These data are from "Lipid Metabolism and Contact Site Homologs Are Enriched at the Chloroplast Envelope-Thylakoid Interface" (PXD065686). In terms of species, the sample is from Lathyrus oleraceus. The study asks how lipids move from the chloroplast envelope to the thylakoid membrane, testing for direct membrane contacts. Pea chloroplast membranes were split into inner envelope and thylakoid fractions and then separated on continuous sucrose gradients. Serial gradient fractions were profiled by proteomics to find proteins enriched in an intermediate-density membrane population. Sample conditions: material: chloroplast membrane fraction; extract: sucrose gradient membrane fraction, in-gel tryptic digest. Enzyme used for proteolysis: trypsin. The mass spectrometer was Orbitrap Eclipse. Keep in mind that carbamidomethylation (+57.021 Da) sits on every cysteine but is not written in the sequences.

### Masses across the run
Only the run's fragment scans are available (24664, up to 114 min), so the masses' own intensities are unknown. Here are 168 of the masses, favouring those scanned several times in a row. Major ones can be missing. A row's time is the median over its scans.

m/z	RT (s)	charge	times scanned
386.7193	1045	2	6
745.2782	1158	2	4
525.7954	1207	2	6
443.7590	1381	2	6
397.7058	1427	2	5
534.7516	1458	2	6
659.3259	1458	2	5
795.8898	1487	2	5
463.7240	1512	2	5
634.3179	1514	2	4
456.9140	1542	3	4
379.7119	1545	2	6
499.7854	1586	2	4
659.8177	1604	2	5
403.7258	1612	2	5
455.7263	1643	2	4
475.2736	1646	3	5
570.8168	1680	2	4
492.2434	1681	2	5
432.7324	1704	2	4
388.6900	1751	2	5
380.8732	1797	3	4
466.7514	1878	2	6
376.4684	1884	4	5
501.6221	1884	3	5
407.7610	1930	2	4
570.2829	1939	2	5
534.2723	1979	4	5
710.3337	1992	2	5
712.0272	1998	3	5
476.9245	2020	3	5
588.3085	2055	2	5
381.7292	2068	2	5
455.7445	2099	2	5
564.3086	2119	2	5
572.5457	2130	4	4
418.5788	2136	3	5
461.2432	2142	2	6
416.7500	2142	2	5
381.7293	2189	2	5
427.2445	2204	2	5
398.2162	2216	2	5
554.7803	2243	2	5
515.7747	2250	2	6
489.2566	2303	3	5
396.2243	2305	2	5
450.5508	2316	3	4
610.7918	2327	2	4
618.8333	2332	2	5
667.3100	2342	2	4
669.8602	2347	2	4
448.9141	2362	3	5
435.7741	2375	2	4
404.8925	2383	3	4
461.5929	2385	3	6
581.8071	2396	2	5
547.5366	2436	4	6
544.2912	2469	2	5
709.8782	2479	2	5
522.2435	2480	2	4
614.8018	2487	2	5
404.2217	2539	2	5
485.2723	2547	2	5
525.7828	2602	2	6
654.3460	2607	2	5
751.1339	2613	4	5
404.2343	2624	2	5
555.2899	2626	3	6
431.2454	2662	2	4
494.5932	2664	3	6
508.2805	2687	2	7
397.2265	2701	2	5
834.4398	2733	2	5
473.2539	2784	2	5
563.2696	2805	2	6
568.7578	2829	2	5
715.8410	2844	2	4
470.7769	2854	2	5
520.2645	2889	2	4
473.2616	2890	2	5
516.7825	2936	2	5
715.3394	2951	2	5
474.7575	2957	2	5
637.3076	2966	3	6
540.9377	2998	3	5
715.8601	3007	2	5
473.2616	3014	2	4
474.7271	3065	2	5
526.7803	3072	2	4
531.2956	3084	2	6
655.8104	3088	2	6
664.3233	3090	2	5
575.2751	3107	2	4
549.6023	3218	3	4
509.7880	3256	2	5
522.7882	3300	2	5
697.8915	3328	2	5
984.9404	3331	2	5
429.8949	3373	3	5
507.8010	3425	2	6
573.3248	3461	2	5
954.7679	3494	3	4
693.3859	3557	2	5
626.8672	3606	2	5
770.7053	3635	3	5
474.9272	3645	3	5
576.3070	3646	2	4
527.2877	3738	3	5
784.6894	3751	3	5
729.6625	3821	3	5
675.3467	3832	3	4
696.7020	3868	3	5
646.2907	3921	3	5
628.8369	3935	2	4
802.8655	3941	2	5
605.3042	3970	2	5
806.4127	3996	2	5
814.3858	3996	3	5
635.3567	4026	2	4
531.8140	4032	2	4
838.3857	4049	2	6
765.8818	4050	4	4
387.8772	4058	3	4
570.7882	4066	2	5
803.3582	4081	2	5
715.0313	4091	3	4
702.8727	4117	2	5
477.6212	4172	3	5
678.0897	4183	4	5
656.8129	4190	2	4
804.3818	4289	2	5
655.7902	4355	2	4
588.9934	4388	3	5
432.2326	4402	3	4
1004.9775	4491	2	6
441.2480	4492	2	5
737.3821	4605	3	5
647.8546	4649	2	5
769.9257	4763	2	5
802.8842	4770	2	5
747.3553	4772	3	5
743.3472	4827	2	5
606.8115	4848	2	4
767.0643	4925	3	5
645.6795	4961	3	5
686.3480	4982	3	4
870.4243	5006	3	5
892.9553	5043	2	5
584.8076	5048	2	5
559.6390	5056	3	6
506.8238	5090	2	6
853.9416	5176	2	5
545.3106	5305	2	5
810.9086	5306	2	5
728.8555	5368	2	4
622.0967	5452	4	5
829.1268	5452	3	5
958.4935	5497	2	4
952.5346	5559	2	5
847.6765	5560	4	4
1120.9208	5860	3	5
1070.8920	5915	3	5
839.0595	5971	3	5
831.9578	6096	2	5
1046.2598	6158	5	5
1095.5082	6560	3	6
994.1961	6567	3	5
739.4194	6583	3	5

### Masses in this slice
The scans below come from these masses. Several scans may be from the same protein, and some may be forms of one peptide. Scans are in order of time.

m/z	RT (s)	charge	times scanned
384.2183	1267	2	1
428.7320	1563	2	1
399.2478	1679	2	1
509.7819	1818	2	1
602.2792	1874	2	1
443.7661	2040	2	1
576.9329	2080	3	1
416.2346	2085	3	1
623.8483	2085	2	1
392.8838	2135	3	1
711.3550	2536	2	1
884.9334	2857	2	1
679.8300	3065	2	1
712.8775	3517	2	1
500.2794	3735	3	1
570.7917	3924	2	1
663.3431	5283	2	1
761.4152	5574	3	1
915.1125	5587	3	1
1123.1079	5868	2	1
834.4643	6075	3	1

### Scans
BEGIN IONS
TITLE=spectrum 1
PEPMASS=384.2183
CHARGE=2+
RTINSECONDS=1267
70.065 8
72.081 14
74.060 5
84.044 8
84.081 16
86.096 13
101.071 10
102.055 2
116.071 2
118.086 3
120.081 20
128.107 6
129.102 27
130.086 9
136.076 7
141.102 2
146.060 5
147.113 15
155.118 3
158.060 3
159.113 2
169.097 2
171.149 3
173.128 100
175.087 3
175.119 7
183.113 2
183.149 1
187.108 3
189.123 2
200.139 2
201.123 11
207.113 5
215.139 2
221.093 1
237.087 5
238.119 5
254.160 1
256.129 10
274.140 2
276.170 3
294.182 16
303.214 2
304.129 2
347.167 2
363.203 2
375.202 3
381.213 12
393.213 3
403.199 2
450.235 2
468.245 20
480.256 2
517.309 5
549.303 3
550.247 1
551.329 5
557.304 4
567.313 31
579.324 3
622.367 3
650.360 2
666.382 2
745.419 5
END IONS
First choice: TVVSSFK, probability 0.99
Identified fragments:
mz,ion
72.081,imm V
74.060,a1
84.081,imm K-NH3
120.081,imm F
129.102,y1-H2O
130.086,y1-NH3
147.113,y1
159.113,internal VS-CO
169.097,internal VS-H2O
173.128,a2
183.113,b2-H2O
187.108,internal VS
201.123,b2
256.129,internal VSS-H2O
274.140,internal VSS
276.170,y2-H2O
294.182,y2
363.203,y3-H2O
381.213,y3
450.235,y4-H2O
468.245,y4
549.303,y5-H2O
567.313,y5
666.382,y6

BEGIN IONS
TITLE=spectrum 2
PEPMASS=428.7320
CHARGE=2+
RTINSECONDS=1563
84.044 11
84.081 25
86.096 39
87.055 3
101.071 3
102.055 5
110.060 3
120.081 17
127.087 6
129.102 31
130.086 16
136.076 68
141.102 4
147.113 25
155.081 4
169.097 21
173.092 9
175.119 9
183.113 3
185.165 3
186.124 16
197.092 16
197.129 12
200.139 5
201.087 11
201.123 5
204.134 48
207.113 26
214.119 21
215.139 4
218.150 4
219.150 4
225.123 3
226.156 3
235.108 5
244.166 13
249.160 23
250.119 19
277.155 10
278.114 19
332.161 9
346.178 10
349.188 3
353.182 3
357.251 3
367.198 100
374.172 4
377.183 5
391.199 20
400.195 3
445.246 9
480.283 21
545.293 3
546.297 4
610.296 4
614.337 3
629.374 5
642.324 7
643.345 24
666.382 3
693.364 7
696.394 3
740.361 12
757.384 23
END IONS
First choice: VNYIYGK, probability 0.99
Identified fragments:
mz,ion
84.081,imm K-NH3
86.096,imm L/I
87.055,imm N
129.102,y1-H2O
130.086,y1-NH3
136.076,imm Y
147.113,y1
186.124,a2
197.092,b2-NH3
204.134,y2
214.119,b2
249.160,internal YI-CO
250.119,internal NY-CO
277.155,internal YI
278.114,internal NY
349.188,a3
367.198,y3
377.183,b3
391.199,internal NYI
480.283,y4
643.345,y5
740.361,y6-NH3
757.384,y6

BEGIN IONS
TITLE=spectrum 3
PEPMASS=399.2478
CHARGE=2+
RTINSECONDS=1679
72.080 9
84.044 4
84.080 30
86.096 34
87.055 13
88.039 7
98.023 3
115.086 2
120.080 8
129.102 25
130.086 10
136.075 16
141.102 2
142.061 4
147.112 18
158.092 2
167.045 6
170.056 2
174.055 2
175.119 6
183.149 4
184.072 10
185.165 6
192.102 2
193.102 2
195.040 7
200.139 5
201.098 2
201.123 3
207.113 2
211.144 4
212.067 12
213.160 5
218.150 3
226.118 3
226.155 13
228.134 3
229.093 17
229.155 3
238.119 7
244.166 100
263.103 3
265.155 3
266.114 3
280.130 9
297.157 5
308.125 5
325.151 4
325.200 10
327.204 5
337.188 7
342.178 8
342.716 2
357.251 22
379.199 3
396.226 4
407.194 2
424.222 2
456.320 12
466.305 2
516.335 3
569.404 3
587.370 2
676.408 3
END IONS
First choice: NNIVIPK, probability 0.99
Identified fragments:
mz,ion
72.080,imm V
84.080,imm K-NH3
86.096,imm L/I
87.055,a1
129.102,y1-H2O
130.086,y1-NH3
147.112,y1
183.149,internal IP-CO
185.165,internal IV-CO
200.139,internal NI-CO
201.098,a2
211.144,internal IP
212.067,b2-NH3
213.160,internal IV
226.155,y2-H2O
228.134,internal NI
229.093,b2
244.166,y2
325.151,b3-NH3
327.204,internal NIV
342.178,b3
357.251,y3
424.222,b4-NH3
456.320,y4
569.404,y5

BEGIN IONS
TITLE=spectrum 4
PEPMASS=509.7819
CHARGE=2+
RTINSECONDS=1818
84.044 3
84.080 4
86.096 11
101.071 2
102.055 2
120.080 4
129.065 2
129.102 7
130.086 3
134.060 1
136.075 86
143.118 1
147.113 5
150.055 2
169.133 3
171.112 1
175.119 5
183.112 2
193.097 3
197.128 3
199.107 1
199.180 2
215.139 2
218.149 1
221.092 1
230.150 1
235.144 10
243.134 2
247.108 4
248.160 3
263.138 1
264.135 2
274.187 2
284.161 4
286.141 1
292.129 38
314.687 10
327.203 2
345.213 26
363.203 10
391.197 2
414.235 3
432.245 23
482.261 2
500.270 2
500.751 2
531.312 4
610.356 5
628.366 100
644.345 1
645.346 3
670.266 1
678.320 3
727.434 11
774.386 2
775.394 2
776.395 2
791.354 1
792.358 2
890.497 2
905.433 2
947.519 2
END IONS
First choice: AGYVPVSPTK, probability 0.99
Identified fragments:
mz,ion
84.080,imm K-NH3
101.071,a2
129.065,b2
129.102,y1-H2O
130.086,y1-NH3
136.075,imm Y
147.113,y1
169.133,internal VP-CO
171.112,internal PT-CO
193.097,internal GY-CO
197.128,internal VP
199.107,internal PT
221.092,internal GY
230.150,y2-H2O
235.144,internal YV-CO
248.160,y2
263.138,internal YV
264.135,a3
284.161,internal PVS
286.141,internal SPT
292.129,b3
314.687,y6++
327.203,y3-H2O
345.213,y3
363.203,a4
391.197,b4
414.235,y4-H2O
432.245,y4
482.261,internal PVSPT
531.312,y5
610.356,y6-H2O
628.366,y6
727.434,y7
890.497,y8
947.519,y9

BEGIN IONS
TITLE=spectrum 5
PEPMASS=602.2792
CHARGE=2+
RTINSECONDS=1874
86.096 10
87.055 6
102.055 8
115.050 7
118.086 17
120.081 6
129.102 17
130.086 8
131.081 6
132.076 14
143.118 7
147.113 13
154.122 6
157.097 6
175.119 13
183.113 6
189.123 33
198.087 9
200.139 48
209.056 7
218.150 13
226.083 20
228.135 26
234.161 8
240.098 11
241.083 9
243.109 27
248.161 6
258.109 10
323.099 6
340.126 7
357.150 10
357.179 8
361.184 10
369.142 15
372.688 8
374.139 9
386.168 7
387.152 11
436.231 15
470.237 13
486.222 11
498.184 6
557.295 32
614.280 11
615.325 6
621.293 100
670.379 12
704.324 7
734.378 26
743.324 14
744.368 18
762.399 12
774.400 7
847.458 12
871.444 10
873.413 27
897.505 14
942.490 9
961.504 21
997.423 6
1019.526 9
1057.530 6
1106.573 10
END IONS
First choice: NLEEQEQGSAV, probability 0.99
Identified fragments:
mz,ion
86.096,imm L/I
87.055,a1
102.055,imm E
118.086,y1
189.123,y2
200.139,a2
228.135,b2
357.179,b3
369.142,internal EEQ-H2O
386.168,internal QEQ
387.152,internal EEQ
486.222,b4
614.280,b5
743.324,b6
997.423,b9-H2O

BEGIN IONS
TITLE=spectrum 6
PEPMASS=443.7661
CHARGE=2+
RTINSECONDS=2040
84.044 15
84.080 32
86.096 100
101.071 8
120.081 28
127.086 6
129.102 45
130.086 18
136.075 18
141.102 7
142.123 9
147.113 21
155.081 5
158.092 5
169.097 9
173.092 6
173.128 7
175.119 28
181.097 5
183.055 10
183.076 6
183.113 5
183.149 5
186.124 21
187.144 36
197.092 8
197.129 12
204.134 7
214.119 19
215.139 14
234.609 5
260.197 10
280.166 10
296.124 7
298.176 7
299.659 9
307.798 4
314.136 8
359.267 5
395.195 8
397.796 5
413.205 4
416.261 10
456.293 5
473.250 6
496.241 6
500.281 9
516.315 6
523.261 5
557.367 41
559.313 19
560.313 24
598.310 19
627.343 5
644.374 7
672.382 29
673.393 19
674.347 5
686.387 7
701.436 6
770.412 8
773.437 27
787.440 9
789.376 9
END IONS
First choice: ITDPTVLK, probability 0.99
Identified fragments:
mz,ion
84.080,imm K-NH3
86.096,imm L/I
129.102,y1-H2O
130.086,y1-NH3
147.113,y1
187.144,a2
197.129,b2-H2O
215.139,b2
260.197,y2
280.166,internal PTV-H2O
296.124,internal TDP-H2O
298.176,internal PTV
314.136,internal TDP
359.267,y3
413.205,internal DPTV
557.367,y5
627.343,b6
672.382,y6
773.437,y7

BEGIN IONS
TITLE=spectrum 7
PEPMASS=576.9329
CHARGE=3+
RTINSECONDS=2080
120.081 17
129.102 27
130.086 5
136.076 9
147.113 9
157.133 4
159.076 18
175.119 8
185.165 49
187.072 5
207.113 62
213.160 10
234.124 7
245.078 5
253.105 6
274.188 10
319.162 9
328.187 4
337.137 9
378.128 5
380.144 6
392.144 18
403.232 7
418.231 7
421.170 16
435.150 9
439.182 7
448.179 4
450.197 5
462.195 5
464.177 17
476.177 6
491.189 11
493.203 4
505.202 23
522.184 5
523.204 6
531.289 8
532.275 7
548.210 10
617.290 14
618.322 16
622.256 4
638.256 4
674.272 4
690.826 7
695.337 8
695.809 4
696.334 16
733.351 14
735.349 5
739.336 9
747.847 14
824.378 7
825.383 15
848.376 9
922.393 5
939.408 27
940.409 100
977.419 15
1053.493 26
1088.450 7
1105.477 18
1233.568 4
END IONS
First choice: SFNFKQEDDSQEVR, probability 0.99
Identified fragments:
mz,ion
120.081,imm F
175.119,y1
207.113,a2
274.188,y2
403.232,y3
531.289,y4
617.290,y10++
618.322,y5
690.826,y11++
733.351,y6
735.349,b6-NH3
739.336,y12-NH3++
747.847,y12++
848.376,y7
977.419,y8
1088.450,y9-NH3
1105.477,y9
1233.568,y10
Probably mixed in: VLDEYNVGDK, charge 2, m/z 576.28; its peaks: y1 147.113, b2 213.160, y3 319.162, b3 328.187, y4 418.231, y5 532.275, y6 695.337, y7 824.378, y8 939.408

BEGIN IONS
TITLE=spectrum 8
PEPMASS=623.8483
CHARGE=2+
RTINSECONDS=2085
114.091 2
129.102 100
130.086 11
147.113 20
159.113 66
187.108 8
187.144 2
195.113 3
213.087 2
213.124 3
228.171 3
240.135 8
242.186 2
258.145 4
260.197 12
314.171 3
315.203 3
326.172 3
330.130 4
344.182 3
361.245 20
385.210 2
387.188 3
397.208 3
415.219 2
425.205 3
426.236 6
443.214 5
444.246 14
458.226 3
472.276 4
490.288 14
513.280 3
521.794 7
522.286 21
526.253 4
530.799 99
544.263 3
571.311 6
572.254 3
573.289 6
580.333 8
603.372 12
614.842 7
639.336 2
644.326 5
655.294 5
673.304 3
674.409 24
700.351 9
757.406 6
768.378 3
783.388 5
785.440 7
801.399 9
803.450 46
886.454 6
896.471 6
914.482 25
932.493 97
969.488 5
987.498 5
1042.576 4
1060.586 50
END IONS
First choice: SVKEEALETLK, probability 0.99
Identified fragments:
mz,ion
129.102,y1-H2O
130.086,y1-NH3
147.113,y1
159.113,a2
187.108,b2
228.171,internal VK
240.135,internal KE-H2O
242.186,y2-H2O
258.145,internal KE
260.197,y2
314.171,internal EAL
315.203,b3
326.172,internal LET-H2O
330.130,internal EEA
344.182,internal LET
361.245,y3
387.188,internal KEE
415.219,internal ALET
426.236,b4-H2O
443.214,internal EEAL
444.246,b4
458.226,internal KEEA
472.276,y4-H2O
490.288,y4
521.794,y9-H2O++
522.286,y9-NH3++
530.799,y9++
573.289,b5
580.333,y10++
603.372,y5
614.842,parent-H2O++
644.326,b6
674.409,y6
757.406,b7
785.440,y7-H2O
803.450,y7
886.454,b8
914.482,y8-H2O
932.493,y8
969.488,b9-H2O
987.498,b9
1042.576,y9-H2O
1060.586,y9

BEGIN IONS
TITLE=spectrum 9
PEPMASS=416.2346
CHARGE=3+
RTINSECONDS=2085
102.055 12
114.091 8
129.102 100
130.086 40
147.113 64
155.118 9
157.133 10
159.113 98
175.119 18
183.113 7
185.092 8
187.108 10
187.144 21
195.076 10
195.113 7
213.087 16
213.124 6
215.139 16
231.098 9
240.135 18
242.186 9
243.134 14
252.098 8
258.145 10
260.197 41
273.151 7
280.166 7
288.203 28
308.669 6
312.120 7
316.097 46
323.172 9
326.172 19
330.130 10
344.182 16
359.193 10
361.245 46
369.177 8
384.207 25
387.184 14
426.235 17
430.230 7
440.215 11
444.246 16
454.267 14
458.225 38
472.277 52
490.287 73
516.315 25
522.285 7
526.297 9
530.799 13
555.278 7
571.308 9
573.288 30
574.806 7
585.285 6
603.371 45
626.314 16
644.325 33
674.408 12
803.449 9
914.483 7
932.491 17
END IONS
The same neutral mass as scan 8, in a different charge state and at about the same time. The peaks in common include that scan's y2, y3, y4, y5, y6, y7, y8 and y9++.
First choice: SVKEEALETLK, probability 0.99
Identified fragments:
mz,ion
102.055,imm E
129.102,y1-H2O
130.086,y1-NH3
147.113,y1
159.113,a2
187.108,b2
187.144,internal TL-CO
213.087,internal ET-H2O
215.139,internal TL
231.098,internal ET
240.135,internal KE-H2O
242.186,y2-H2O
243.134,internal LE
258.145,internal KE
260.197,y2
312.120,internal EEA-H2O
326.172,internal LET-H2O
330.130,internal EEA
344.182,internal LET
361.245,y3
426.235,b4-H2O
444.246,b4
458.225,internal KEEA
472.277,y4-H2O
490.287,y4
522.285,y9-NH3++
530.799,y9++
555.278,b5-H2O
573.288,b5
603.371,y5
626.314,b6-H2O
644.325,b6
674.408,y6
803.449,y7
914.483,y8-H2O
932.491,y8

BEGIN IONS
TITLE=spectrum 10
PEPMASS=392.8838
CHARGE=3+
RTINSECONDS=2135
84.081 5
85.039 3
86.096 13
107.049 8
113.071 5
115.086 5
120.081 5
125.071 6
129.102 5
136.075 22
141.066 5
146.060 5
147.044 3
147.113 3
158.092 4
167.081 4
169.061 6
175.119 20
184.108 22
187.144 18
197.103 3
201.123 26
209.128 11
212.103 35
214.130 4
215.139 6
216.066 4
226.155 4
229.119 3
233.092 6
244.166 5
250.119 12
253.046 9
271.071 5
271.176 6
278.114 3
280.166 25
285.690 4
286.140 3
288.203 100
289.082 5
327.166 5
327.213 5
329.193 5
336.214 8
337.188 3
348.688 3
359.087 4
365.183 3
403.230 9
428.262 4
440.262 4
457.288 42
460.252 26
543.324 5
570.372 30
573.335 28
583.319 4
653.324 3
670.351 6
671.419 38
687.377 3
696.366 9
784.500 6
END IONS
First choice: NYDITLGRPK, probability 0.99
Identified fragments:
mz,ion
84.081,imm K-NH3
86.096,imm L/I
129.102,y1-H2O
136.075,imm Y
147.113,y1
226.155,y2-H2O
244.166,y2
250.119,a2
278.114,b2
285.690,y5++
327.213,internal LGR
336.214,y6++
428.262,internal TLGR
440.262,y4-NH3
457.288,y4
570.372,y5
671.419,y6
784.500,y7

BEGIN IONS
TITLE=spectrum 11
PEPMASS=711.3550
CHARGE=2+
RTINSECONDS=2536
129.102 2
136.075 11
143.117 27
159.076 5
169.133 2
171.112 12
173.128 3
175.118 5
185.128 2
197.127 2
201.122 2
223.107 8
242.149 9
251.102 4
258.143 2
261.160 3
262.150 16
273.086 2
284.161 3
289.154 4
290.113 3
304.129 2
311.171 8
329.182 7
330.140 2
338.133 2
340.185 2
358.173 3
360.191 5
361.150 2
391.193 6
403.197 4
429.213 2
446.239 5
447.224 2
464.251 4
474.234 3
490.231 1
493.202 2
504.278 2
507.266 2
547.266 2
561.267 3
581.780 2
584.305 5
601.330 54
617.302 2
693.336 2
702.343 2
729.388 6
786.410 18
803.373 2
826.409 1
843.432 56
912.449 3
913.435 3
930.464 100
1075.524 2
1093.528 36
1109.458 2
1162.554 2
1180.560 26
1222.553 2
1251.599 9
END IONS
First choice: GLASYSGGQPLESR, probability 0.99
Identified fragments:
mz,ion
136.075,imm Y
143.117,a2
159.076,internal AS
171.112,b2
175.118,y1
185.128,internal LA
223.107,internal SY-CO
242.149,b3
251.102,internal SY
262.150,y2
311.171,b4-H2O
329.182,b4
330.140,internal SGGQ
338.133,internal SYS
340.185,internal PLE
391.193,y3
474.234,b5-H2O
504.278,y4
547.266,y10++
561.267,b6-H2O
581.780,y11-H2O++
584.305,y5-NH3
601.330,y5
617.302,y12-H2O++
702.343,parent-H2O++
729.388,y6
786.410,y7
803.373,b9-H2O
826.409,y8-NH3
843.432,y8
912.449,y9-H2O
913.435,y9-NH3
930.464,y9
1075.524,y10-H2O
1093.528,y10
1162.554,y11-H2O
1180.560,y11
1251.599,y12

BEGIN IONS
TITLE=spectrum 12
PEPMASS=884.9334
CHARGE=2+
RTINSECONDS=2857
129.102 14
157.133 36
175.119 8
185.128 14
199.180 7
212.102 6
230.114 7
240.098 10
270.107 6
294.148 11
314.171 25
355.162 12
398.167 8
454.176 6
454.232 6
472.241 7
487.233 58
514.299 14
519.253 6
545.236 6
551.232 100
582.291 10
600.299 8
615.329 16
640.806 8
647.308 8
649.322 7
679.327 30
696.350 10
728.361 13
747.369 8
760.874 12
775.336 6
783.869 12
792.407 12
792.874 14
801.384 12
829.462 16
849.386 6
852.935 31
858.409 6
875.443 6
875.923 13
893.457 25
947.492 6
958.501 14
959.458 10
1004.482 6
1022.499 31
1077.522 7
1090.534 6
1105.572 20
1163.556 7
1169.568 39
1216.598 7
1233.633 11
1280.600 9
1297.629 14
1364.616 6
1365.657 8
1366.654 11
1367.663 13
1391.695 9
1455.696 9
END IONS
First choice: ALEGTQFETLKPCM(ox)K, probability 0.99
Identified fragments:
mz,ion
129.102,y1-H2O
157.133,a2
185.128,b2
212.102,internal TQ-H2O
230.114,internal TQ
294.148,y2
314.171,b3
454.176,y3
454.232,b5-H2O
472.241,b5
487.233,y4-CH4SO
551.232,y4
582.291,b6-H2O
600.299,b6
615.329,y5-CH4SO
640.806,y10-NH3++
649.322,y10++
679.327,y5
747.369,b7
760.874,y13-CH4SO++
783.869,y13-H2O++
792.407,y6
792.874,y13++
829.462,y7-CH4SO
852.935,parent-CH4SO++
875.443,y7-H2O
875.923,parent-H2O++
893.457,y7
958.501,y8-CH4SO
1004.482,y8-H2O
1022.499,y8
1090.534,b10
1105.572,y9-CH4SO
1169.568,y9
1233.633,y10-CH4SO
1280.600,y10-NH3
1297.629,y10
1391.695,y12-CH4SO
1455.696,y12

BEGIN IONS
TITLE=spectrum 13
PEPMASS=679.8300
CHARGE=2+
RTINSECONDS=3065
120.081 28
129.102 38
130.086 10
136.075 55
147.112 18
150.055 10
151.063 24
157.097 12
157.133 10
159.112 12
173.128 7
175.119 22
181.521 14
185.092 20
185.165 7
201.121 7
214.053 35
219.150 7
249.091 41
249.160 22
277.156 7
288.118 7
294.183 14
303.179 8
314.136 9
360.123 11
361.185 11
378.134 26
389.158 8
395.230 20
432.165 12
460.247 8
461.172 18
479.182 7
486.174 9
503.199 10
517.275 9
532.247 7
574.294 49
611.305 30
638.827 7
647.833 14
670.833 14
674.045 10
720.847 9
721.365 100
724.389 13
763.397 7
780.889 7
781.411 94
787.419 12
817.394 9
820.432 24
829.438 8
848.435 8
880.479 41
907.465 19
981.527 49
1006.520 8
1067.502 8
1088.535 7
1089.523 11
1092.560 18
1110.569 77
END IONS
First choice: TM(ox)ETVGLSETFK, probability 0.99
Identified fragments:
mz,ion
120.081,imm F
129.102,y1-H2O
130.086,y1-NH3
147.112,y1
157.097,internal VG
185.092,b2-CH4SO
249.091,b2
277.156,y2-NH3
294.183,y2
314.136,b3-CH4SO
360.123,b3-H2O
378.134,b3
395.230,y3
461.172,b4-H2O
479.182,b4
611.305,y5
647.833,parent-CH4SO++
724.389,y6
763.397,y7-H2O
781.411,y7
880.479,y8
981.527,y9
1092.560,y10-H2O
1110.569,y10

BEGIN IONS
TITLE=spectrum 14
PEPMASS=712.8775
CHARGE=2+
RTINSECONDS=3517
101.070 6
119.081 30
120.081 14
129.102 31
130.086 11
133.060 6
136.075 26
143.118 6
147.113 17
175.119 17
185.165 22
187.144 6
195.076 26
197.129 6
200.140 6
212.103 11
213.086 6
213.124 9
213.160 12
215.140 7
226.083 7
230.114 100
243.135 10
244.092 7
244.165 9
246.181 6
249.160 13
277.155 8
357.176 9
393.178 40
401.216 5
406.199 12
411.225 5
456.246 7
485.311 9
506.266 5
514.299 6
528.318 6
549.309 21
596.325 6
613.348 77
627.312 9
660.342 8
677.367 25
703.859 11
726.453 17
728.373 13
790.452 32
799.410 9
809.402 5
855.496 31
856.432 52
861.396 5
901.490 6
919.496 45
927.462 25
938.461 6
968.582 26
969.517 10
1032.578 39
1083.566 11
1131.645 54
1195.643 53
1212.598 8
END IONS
First choice: TQYLEIQGM(ox)VVK, probability 0.99
Identified fragments:
mz,ion
101.070,imm Q
129.102,y1-H2O
130.086,y1-NH3
136.075,imm Y
147.113,y1
212.103,b2-H2O
213.086,b2-NH3
215.140,internal LE-CO
230.114,b2
243.135,internal LE
246.181,y2
249.160,internal YL-CO
277.155,internal YL
393.178,b3
406.199,internal YLE
485.311,y5-CH4SO
506.266,b4
549.309,y5
660.342,y6-NH3
677.367,y6
726.453,y7-CH4SO
790.452,y7
855.496,y8-CH4SO
901.490,y8-H2O
919.496,y8
968.582,y9-CH4SO
1032.578,y9
1131.645,y10-CH4SO
1195.643,y10

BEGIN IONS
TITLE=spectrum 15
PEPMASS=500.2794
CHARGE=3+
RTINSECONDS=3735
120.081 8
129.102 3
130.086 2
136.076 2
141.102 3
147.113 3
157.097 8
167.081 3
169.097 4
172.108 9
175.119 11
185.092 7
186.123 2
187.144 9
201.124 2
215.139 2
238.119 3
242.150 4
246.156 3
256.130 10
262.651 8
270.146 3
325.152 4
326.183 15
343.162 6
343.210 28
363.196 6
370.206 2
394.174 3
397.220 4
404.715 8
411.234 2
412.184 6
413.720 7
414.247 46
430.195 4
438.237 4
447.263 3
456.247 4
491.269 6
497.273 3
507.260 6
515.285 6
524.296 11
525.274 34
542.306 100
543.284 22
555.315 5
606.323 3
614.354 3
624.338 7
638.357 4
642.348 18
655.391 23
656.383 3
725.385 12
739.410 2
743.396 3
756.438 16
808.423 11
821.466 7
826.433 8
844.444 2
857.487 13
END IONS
First choice: SPASSLVTTIQAPAR, probability 0.99
Identified fragments:
mz,ion
141.102,internal PA-CO
157.097,a2
167.081,b2-H2O
169.097,internal PA
172.108,y3++
175.119,y1
185.092,b2
187.144,internal TI-CO
201.124,internal SL
215.139,internal TI
238.119,b3-H2O
242.150,internal IQ
246.156,y2
256.130,b3
325.152,b4-H2O
326.183,y3-NH3
343.162,b4
343.210,y3
370.206,y7-NH3++
397.220,y4-NH3
412.184,b5-H2O
414.247,y4
430.195,b5
456.247,internal PASSL
515.285,a6
542.306,y5
543.284,b6
555.315,internal PASSLV
614.354,a7
624.338,b7-H2O
638.357,y6-NH3
642.348,b7
655.391,y6
725.385,b8-H2O
739.410,y7-NH3
743.396,b8
756.438,y7
826.433,b9-H2O
844.444,b9
857.487,y8

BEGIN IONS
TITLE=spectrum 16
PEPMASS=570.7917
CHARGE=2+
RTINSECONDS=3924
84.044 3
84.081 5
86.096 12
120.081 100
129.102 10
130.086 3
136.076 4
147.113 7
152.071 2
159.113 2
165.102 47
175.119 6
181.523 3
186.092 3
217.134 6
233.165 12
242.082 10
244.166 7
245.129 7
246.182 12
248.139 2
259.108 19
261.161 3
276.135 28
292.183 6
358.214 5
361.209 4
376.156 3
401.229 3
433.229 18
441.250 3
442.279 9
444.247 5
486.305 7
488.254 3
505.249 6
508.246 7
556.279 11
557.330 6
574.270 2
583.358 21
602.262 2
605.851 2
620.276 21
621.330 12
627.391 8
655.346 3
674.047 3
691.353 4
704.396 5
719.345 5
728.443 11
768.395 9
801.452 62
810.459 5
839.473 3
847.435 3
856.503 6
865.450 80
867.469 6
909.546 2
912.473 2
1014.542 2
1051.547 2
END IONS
First choice: FQPFLM(ox)DVK, probability 0.99
Identified fragments:
mz,ion
84.044,imm Q-NH3
84.081,imm K-NH3
86.096,imm L/I
120.081,imm F
129.102,y1-H2O
130.086,y1-NH3
147.113,y1
217.134,internal PF-CO
233.165,internal FL-CO
245.129,internal PF
246.182,y2
248.139,a2
259.108,b2-NH3
261.161,internal FL
276.135,b2
358.214,internal PFL
361.209,y3
376.156,internal LM(ox)D
401.229,y7-CH4SO++
433.229,y7++
444.247,y4-CH4SO
488.254,y8-H2O++
505.249,internal PFLM(ox)
508.246,y4
557.330,y5-CH4SO
620.276,internal PFLM(ox)D
621.330,y5
704.396,y6-CH4SO
719.345,internal PFLM(ox)DV
768.395,y6
801.452,y7-CH4SO
847.435,y7-H2O
865.450,y7

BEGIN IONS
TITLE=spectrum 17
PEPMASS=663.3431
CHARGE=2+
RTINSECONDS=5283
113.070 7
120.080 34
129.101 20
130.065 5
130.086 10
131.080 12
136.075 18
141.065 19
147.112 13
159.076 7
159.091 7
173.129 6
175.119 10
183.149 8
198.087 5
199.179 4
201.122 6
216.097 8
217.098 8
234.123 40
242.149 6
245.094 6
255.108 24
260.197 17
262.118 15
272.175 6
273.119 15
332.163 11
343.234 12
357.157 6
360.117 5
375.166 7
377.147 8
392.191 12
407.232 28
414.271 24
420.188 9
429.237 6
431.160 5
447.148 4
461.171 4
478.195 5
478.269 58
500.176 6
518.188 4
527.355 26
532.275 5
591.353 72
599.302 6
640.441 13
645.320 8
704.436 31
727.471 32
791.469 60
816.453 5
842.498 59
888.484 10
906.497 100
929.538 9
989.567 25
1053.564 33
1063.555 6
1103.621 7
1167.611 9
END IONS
First choice: GTNFDSIIAM(ox)LK, probability 0.99
Identified fragments:
mz,ion
120.080,imm F
129.101,y1-H2O
130.086,y1-NH3
131.080,a2
141.065,b2-H2O
147.112,y1
159.076,b2
173.129,internal SI-CO
198.087,internal TN-H2O
201.122,internal SI
216.097,internal TN
234.123,internal NF-CO
255.108,b3-H2O
260.197,y2
262.118,internal NF
273.119,b3
332.163,internal IAM(ox)
343.234,y3-CH4SO
377.147,internal NFD
392.191,a4
407.232,y3
414.271,y4-CH4SO
420.188,b4
429.237,internal DSII
478.195,internal TNFD
478.269,y4
518.188,b5-NH3
527.355,y5-CH4SO
591.353,y5
640.441,y6-CH4SO
704.436,y6
727.471,y7-CH4SO
791.469,y7
842.498,y8-CH4SO
888.484,y8-H2O
906.497,y8
989.567,y9-CH4SO
1053.564,y9
1167.611,y10

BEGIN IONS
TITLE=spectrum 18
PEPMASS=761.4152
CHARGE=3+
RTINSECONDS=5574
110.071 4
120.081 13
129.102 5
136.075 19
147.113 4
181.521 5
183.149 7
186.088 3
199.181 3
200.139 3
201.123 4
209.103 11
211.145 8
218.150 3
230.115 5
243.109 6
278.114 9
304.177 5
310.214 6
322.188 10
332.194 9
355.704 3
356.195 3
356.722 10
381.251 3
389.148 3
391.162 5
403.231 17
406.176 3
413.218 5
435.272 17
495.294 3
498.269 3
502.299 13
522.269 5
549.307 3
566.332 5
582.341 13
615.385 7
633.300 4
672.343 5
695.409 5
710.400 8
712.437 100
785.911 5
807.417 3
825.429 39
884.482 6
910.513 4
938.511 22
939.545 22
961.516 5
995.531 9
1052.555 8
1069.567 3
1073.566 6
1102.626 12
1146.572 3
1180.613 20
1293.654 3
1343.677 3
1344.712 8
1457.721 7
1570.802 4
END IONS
First choice: HALLFQDIGGQYNIPLVANAK, probability 0.99
Identified fragments:
mz,ion
110.071,imm H
120.081,imm F
129.102,y1-H2O
136.075,imm Y
147.113,y1
183.149,internal IP-CO
186.088,internal GQ
200.139,y2-H2O
201.123,y2-NH3
209.103,b2
211.145,internal IP
218.150,y2
243.109,internal GGQ
278.114,internal YN
304.177,b3-H2O
310.214,internal PLV
322.188,b3
332.194,y3
355.704,b6++
356.195,internal IGGQ
356.722,y7++
381.251,internal PLVA
391.162,internal FQD
403.231,y4
406.176,internal QYN
413.218,b7++
435.272,b4
495.294,internal PLVAN
498.269,b9++
502.299,y5
566.332,internal PLVANA
582.341,b5
615.385,y6
672.343,b12++
695.409,y7-NH3
710.400,b6
712.437,y7
785.911,b14++
807.417,b7-H2O
825.429,b7
910.513,a8
938.511,b8
995.531,b9
1052.555,b10
1102.626,y10
1180.613,b11
1343.677,b12
1457.721,b13
1570.802,b14

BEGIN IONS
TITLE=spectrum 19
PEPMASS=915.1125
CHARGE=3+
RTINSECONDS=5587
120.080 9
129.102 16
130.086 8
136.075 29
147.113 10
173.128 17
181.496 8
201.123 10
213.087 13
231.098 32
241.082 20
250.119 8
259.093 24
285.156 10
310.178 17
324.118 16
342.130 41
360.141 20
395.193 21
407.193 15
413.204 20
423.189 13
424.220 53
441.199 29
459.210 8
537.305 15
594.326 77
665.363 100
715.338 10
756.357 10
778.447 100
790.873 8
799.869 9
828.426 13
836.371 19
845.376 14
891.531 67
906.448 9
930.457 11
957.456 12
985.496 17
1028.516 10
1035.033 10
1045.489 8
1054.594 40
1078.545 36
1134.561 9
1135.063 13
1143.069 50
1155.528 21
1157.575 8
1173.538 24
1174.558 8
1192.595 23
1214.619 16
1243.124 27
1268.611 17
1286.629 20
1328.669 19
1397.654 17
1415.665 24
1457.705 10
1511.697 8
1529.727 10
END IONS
First choice: EETVESVRDQLENCYLLAGINYK, probability 0.99
Identified fragments:
mz,ion
129.102,y1-H2O
130.086,y1-NH3
136.075,imm Y
147.113,y1
173.128,internal TV-CO
201.123,internal TV
231.098,a2
241.082,b2-H2O
259.093,b2
285.156,internal GIN
310.178,y2
342.130,b3-H2O
360.141,b3
407.193,y3-NH3
424.220,y3
441.199,b4-H2O
459.210,b4
537.305,y4
594.326,y5
665.363,y6
756.357,b13-H2O++
778.447,y7
836.371,b14-H2O++
845.376,b14++
891.531,y8
930.457,b8
985.496,y16++
1035.033,y17++
1045.489,b9
1054.594,y9
1078.545,y18++
1134.561,y19-NH3++
1135.063,y19-NH3++ isotope
1143.069,y19++
1155.528,b10-H2O
1173.538,b10
1192.595,y20++
1214.619,y10
1243.124,y21++
1268.611,b11-H2O
1286.629,b11
1328.669,y11
1397.654,b12-H2O
1415.665,b12
1457.705,y12
1511.697,b13-H2O
1529.727,b13

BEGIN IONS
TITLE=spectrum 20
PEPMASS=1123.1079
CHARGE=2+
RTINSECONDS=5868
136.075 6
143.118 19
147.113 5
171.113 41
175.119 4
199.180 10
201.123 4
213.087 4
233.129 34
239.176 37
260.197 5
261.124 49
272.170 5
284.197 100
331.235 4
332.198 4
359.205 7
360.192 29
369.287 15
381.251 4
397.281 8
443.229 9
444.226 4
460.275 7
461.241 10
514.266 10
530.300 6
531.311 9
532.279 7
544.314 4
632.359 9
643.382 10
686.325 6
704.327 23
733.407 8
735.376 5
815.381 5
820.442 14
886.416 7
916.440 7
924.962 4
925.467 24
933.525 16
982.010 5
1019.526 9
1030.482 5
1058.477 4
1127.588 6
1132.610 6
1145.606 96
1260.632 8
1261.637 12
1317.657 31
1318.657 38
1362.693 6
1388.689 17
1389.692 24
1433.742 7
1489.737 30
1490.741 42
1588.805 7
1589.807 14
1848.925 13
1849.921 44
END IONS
First choice: VALIPYVTAGDPDLSTTAEALK, probability 0.99
Identified fragments:
mz,ion
136.075,imm Y
143.118,a2
147.113,y1
171.113,b2
201.123,internal VT
213.087,internal DP
233.129,internal PY-CO
260.197,y2
261.124,internal PY
284.197,b3
331.235,y3
360.192,internal PYV
369.287,a4
397.281,b4
460.275,y4
461.241,internal PYVT
531.311,y5
532.279,internal PYVTA
632.359,y6
733.407,y7
820.442,y8
924.962,y18++
933.525,y9
1127.588,y11-H2O
1145.606,y11
1260.632,y12
1261.637,y12 isotope
1317.657,y13
1318.657,y13 isotope
1388.689,y14
1389.692,y14 isotope
1489.737,y15
1490.741,y15 isotope
1588.805,y16
1589.807,y16 isotope
1848.925,y18

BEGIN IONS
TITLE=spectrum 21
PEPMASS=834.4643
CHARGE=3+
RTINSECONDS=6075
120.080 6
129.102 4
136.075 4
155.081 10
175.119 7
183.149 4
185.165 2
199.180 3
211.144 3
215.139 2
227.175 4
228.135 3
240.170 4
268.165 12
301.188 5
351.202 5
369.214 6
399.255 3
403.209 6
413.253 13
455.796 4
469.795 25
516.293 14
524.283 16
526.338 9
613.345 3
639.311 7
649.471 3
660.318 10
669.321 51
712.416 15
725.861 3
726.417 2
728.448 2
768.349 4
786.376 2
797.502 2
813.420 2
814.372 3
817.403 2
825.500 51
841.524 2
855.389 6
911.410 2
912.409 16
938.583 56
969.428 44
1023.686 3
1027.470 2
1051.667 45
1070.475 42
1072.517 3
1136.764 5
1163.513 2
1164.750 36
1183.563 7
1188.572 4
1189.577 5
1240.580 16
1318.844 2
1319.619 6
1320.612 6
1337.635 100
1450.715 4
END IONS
First choice: LPPHAPLVILLPGLTGGSEDSYVR, probability 0.99
Identified fragments:
mz,ion
136.075,imm Y
155.081,internal PG
175.119,y1
183.149,a2
199.180,internal IL-CO
211.144,b2
215.139,internal LT
227.175,internal IL
268.165,internal LPG
369.214,internal PGLT
403.209,internal PPHA
413.253,b8++
469.795,b9++
516.293,b5
524.283,y4
526.338,b10++
613.345,b6
639.311,y5
660.318,y13-H2O++
669.321,y13++
725.861,y14++
768.349,y6
797.502,a8
825.500,b8
855.389,y7
912.409,y8
938.583,b9
969.428,y9
1051.667,b10
1070.475,y10
1164.750,b11
1183.563,y11
1240.580,y12
1319.619,y13-H2O
1320.612,y13-NH3
1337.635,y13
1450.715,y14

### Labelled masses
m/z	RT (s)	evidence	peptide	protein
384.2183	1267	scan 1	TVVSSFK	glutathione transferase (A0A9D4WK05)
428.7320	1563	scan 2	VNYIYGK	FAD-binding domain-containing protein (A0A9D4YHF4)
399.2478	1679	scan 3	NNIVIPK	FAD-binding domain-containing protein (A0A9D4YHF4)
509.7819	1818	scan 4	AGYVPVSPTK	FAD-binding domain-containing protein (A0A9D4YHF4)
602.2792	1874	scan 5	NLEEQEQGSAV	Large ribosomal subunit protein uL10c (A0A9D4X4R9)
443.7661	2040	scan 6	ITDPTVLK	FAD-binding domain-containing protein (A0A9D4YHF4)
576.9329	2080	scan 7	SFNFKQEDDSQEVR	FAD-binding domain-containing protein (A0A9D4YHF4)
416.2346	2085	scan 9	SVKEEALETLK	Transmembrane protein (A0A9D4WZ66)
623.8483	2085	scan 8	SVKEEALETLK	Transmembrane protein (A0A9D4WZ66)
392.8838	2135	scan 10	NYDITLGRPK	glutathione transferase (A0A9D4WK05)
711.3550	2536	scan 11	GLASYSGGQPLESR	FAD-binding domain-containing protein (A0A9D4YHF4)
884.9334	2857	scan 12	ALEGTQFETLKPCM(ox)K	Large ribosomal subunit protein uL10c (A0A9D4X4R9)
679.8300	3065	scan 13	TM(ox)ETVGLSETFK	CTPxI (A0A9D4XQU6)
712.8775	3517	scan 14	TQYLEIQGM(ox)VVK	FAD-binding domain-containing protein (A0A9D4YHF4)
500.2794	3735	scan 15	SPASSLVTTIQAPAR	Large ribosomal subunit protein uL10c (A0A9D4X4R9)
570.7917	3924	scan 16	FQPFLM(ox)DVK	glutathione transferase (A0A9D4WK05)
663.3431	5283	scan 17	GTNFDSIIAM(ox)LK	CTPxI (A0A9D4XQU6)
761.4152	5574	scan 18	HALLFQDIGGQYNIPLVANAK	Embryogenesis-associated protein emb8 (A0A9D4VTU9)
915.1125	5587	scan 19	EETVESVRDQLENCYLLAGINYK	Large ribosomal subunit protein uL10c (A0A9D4X4R9)
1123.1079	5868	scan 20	VALIPYVTAGDPDLSTTAEALK	CTPxI (A0A9D4XQU6)
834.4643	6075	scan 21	LPPHAPLVILLPGLTGGSEDSYVR	Embryogenesis-associated protein emb8 (A0A9D4VTU9)

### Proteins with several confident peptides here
- Scans 1, 10 and 16: 3 peptides of glutathione transferase (KIW84_066459, A0A9D4WK05). These scans cover residues 203-209 and 253-271 of its 350 residues.
- Scans 2, 3, 4, 6, 7, 11 and 14: 7 peptides of FAD-binding domain-containing protein (KIW84_025148, A0A9D4YHF4). These scans cover residues 106-117, 126-139, 220-240, 244-253, 269-276 and 409-415 of its 433 residues.
- Scans 5, 12, 15 and 19: 4 peptides of Large ribosomal subunit protein uL10c (KIW84_040229, A0A9D4X4R9). These scans cover residues 61-83, 114-128, 199-213 and 225-235 of its 235 residues.
- Scans 13, 17 and 20: 3 peptides of CTPxI (KIW84_031560, A0A9D4XQU6). These scans cover residues 44-55, 63-84 and 121-132 of its 311 residues.
- Scans 18 and 21: 2 peptides of Embryogenesis-associated protein emb8 (KIW84_075012, A0A9D4VTU9). These scans cover residues 132-155 and 278-298 of its 427 residues.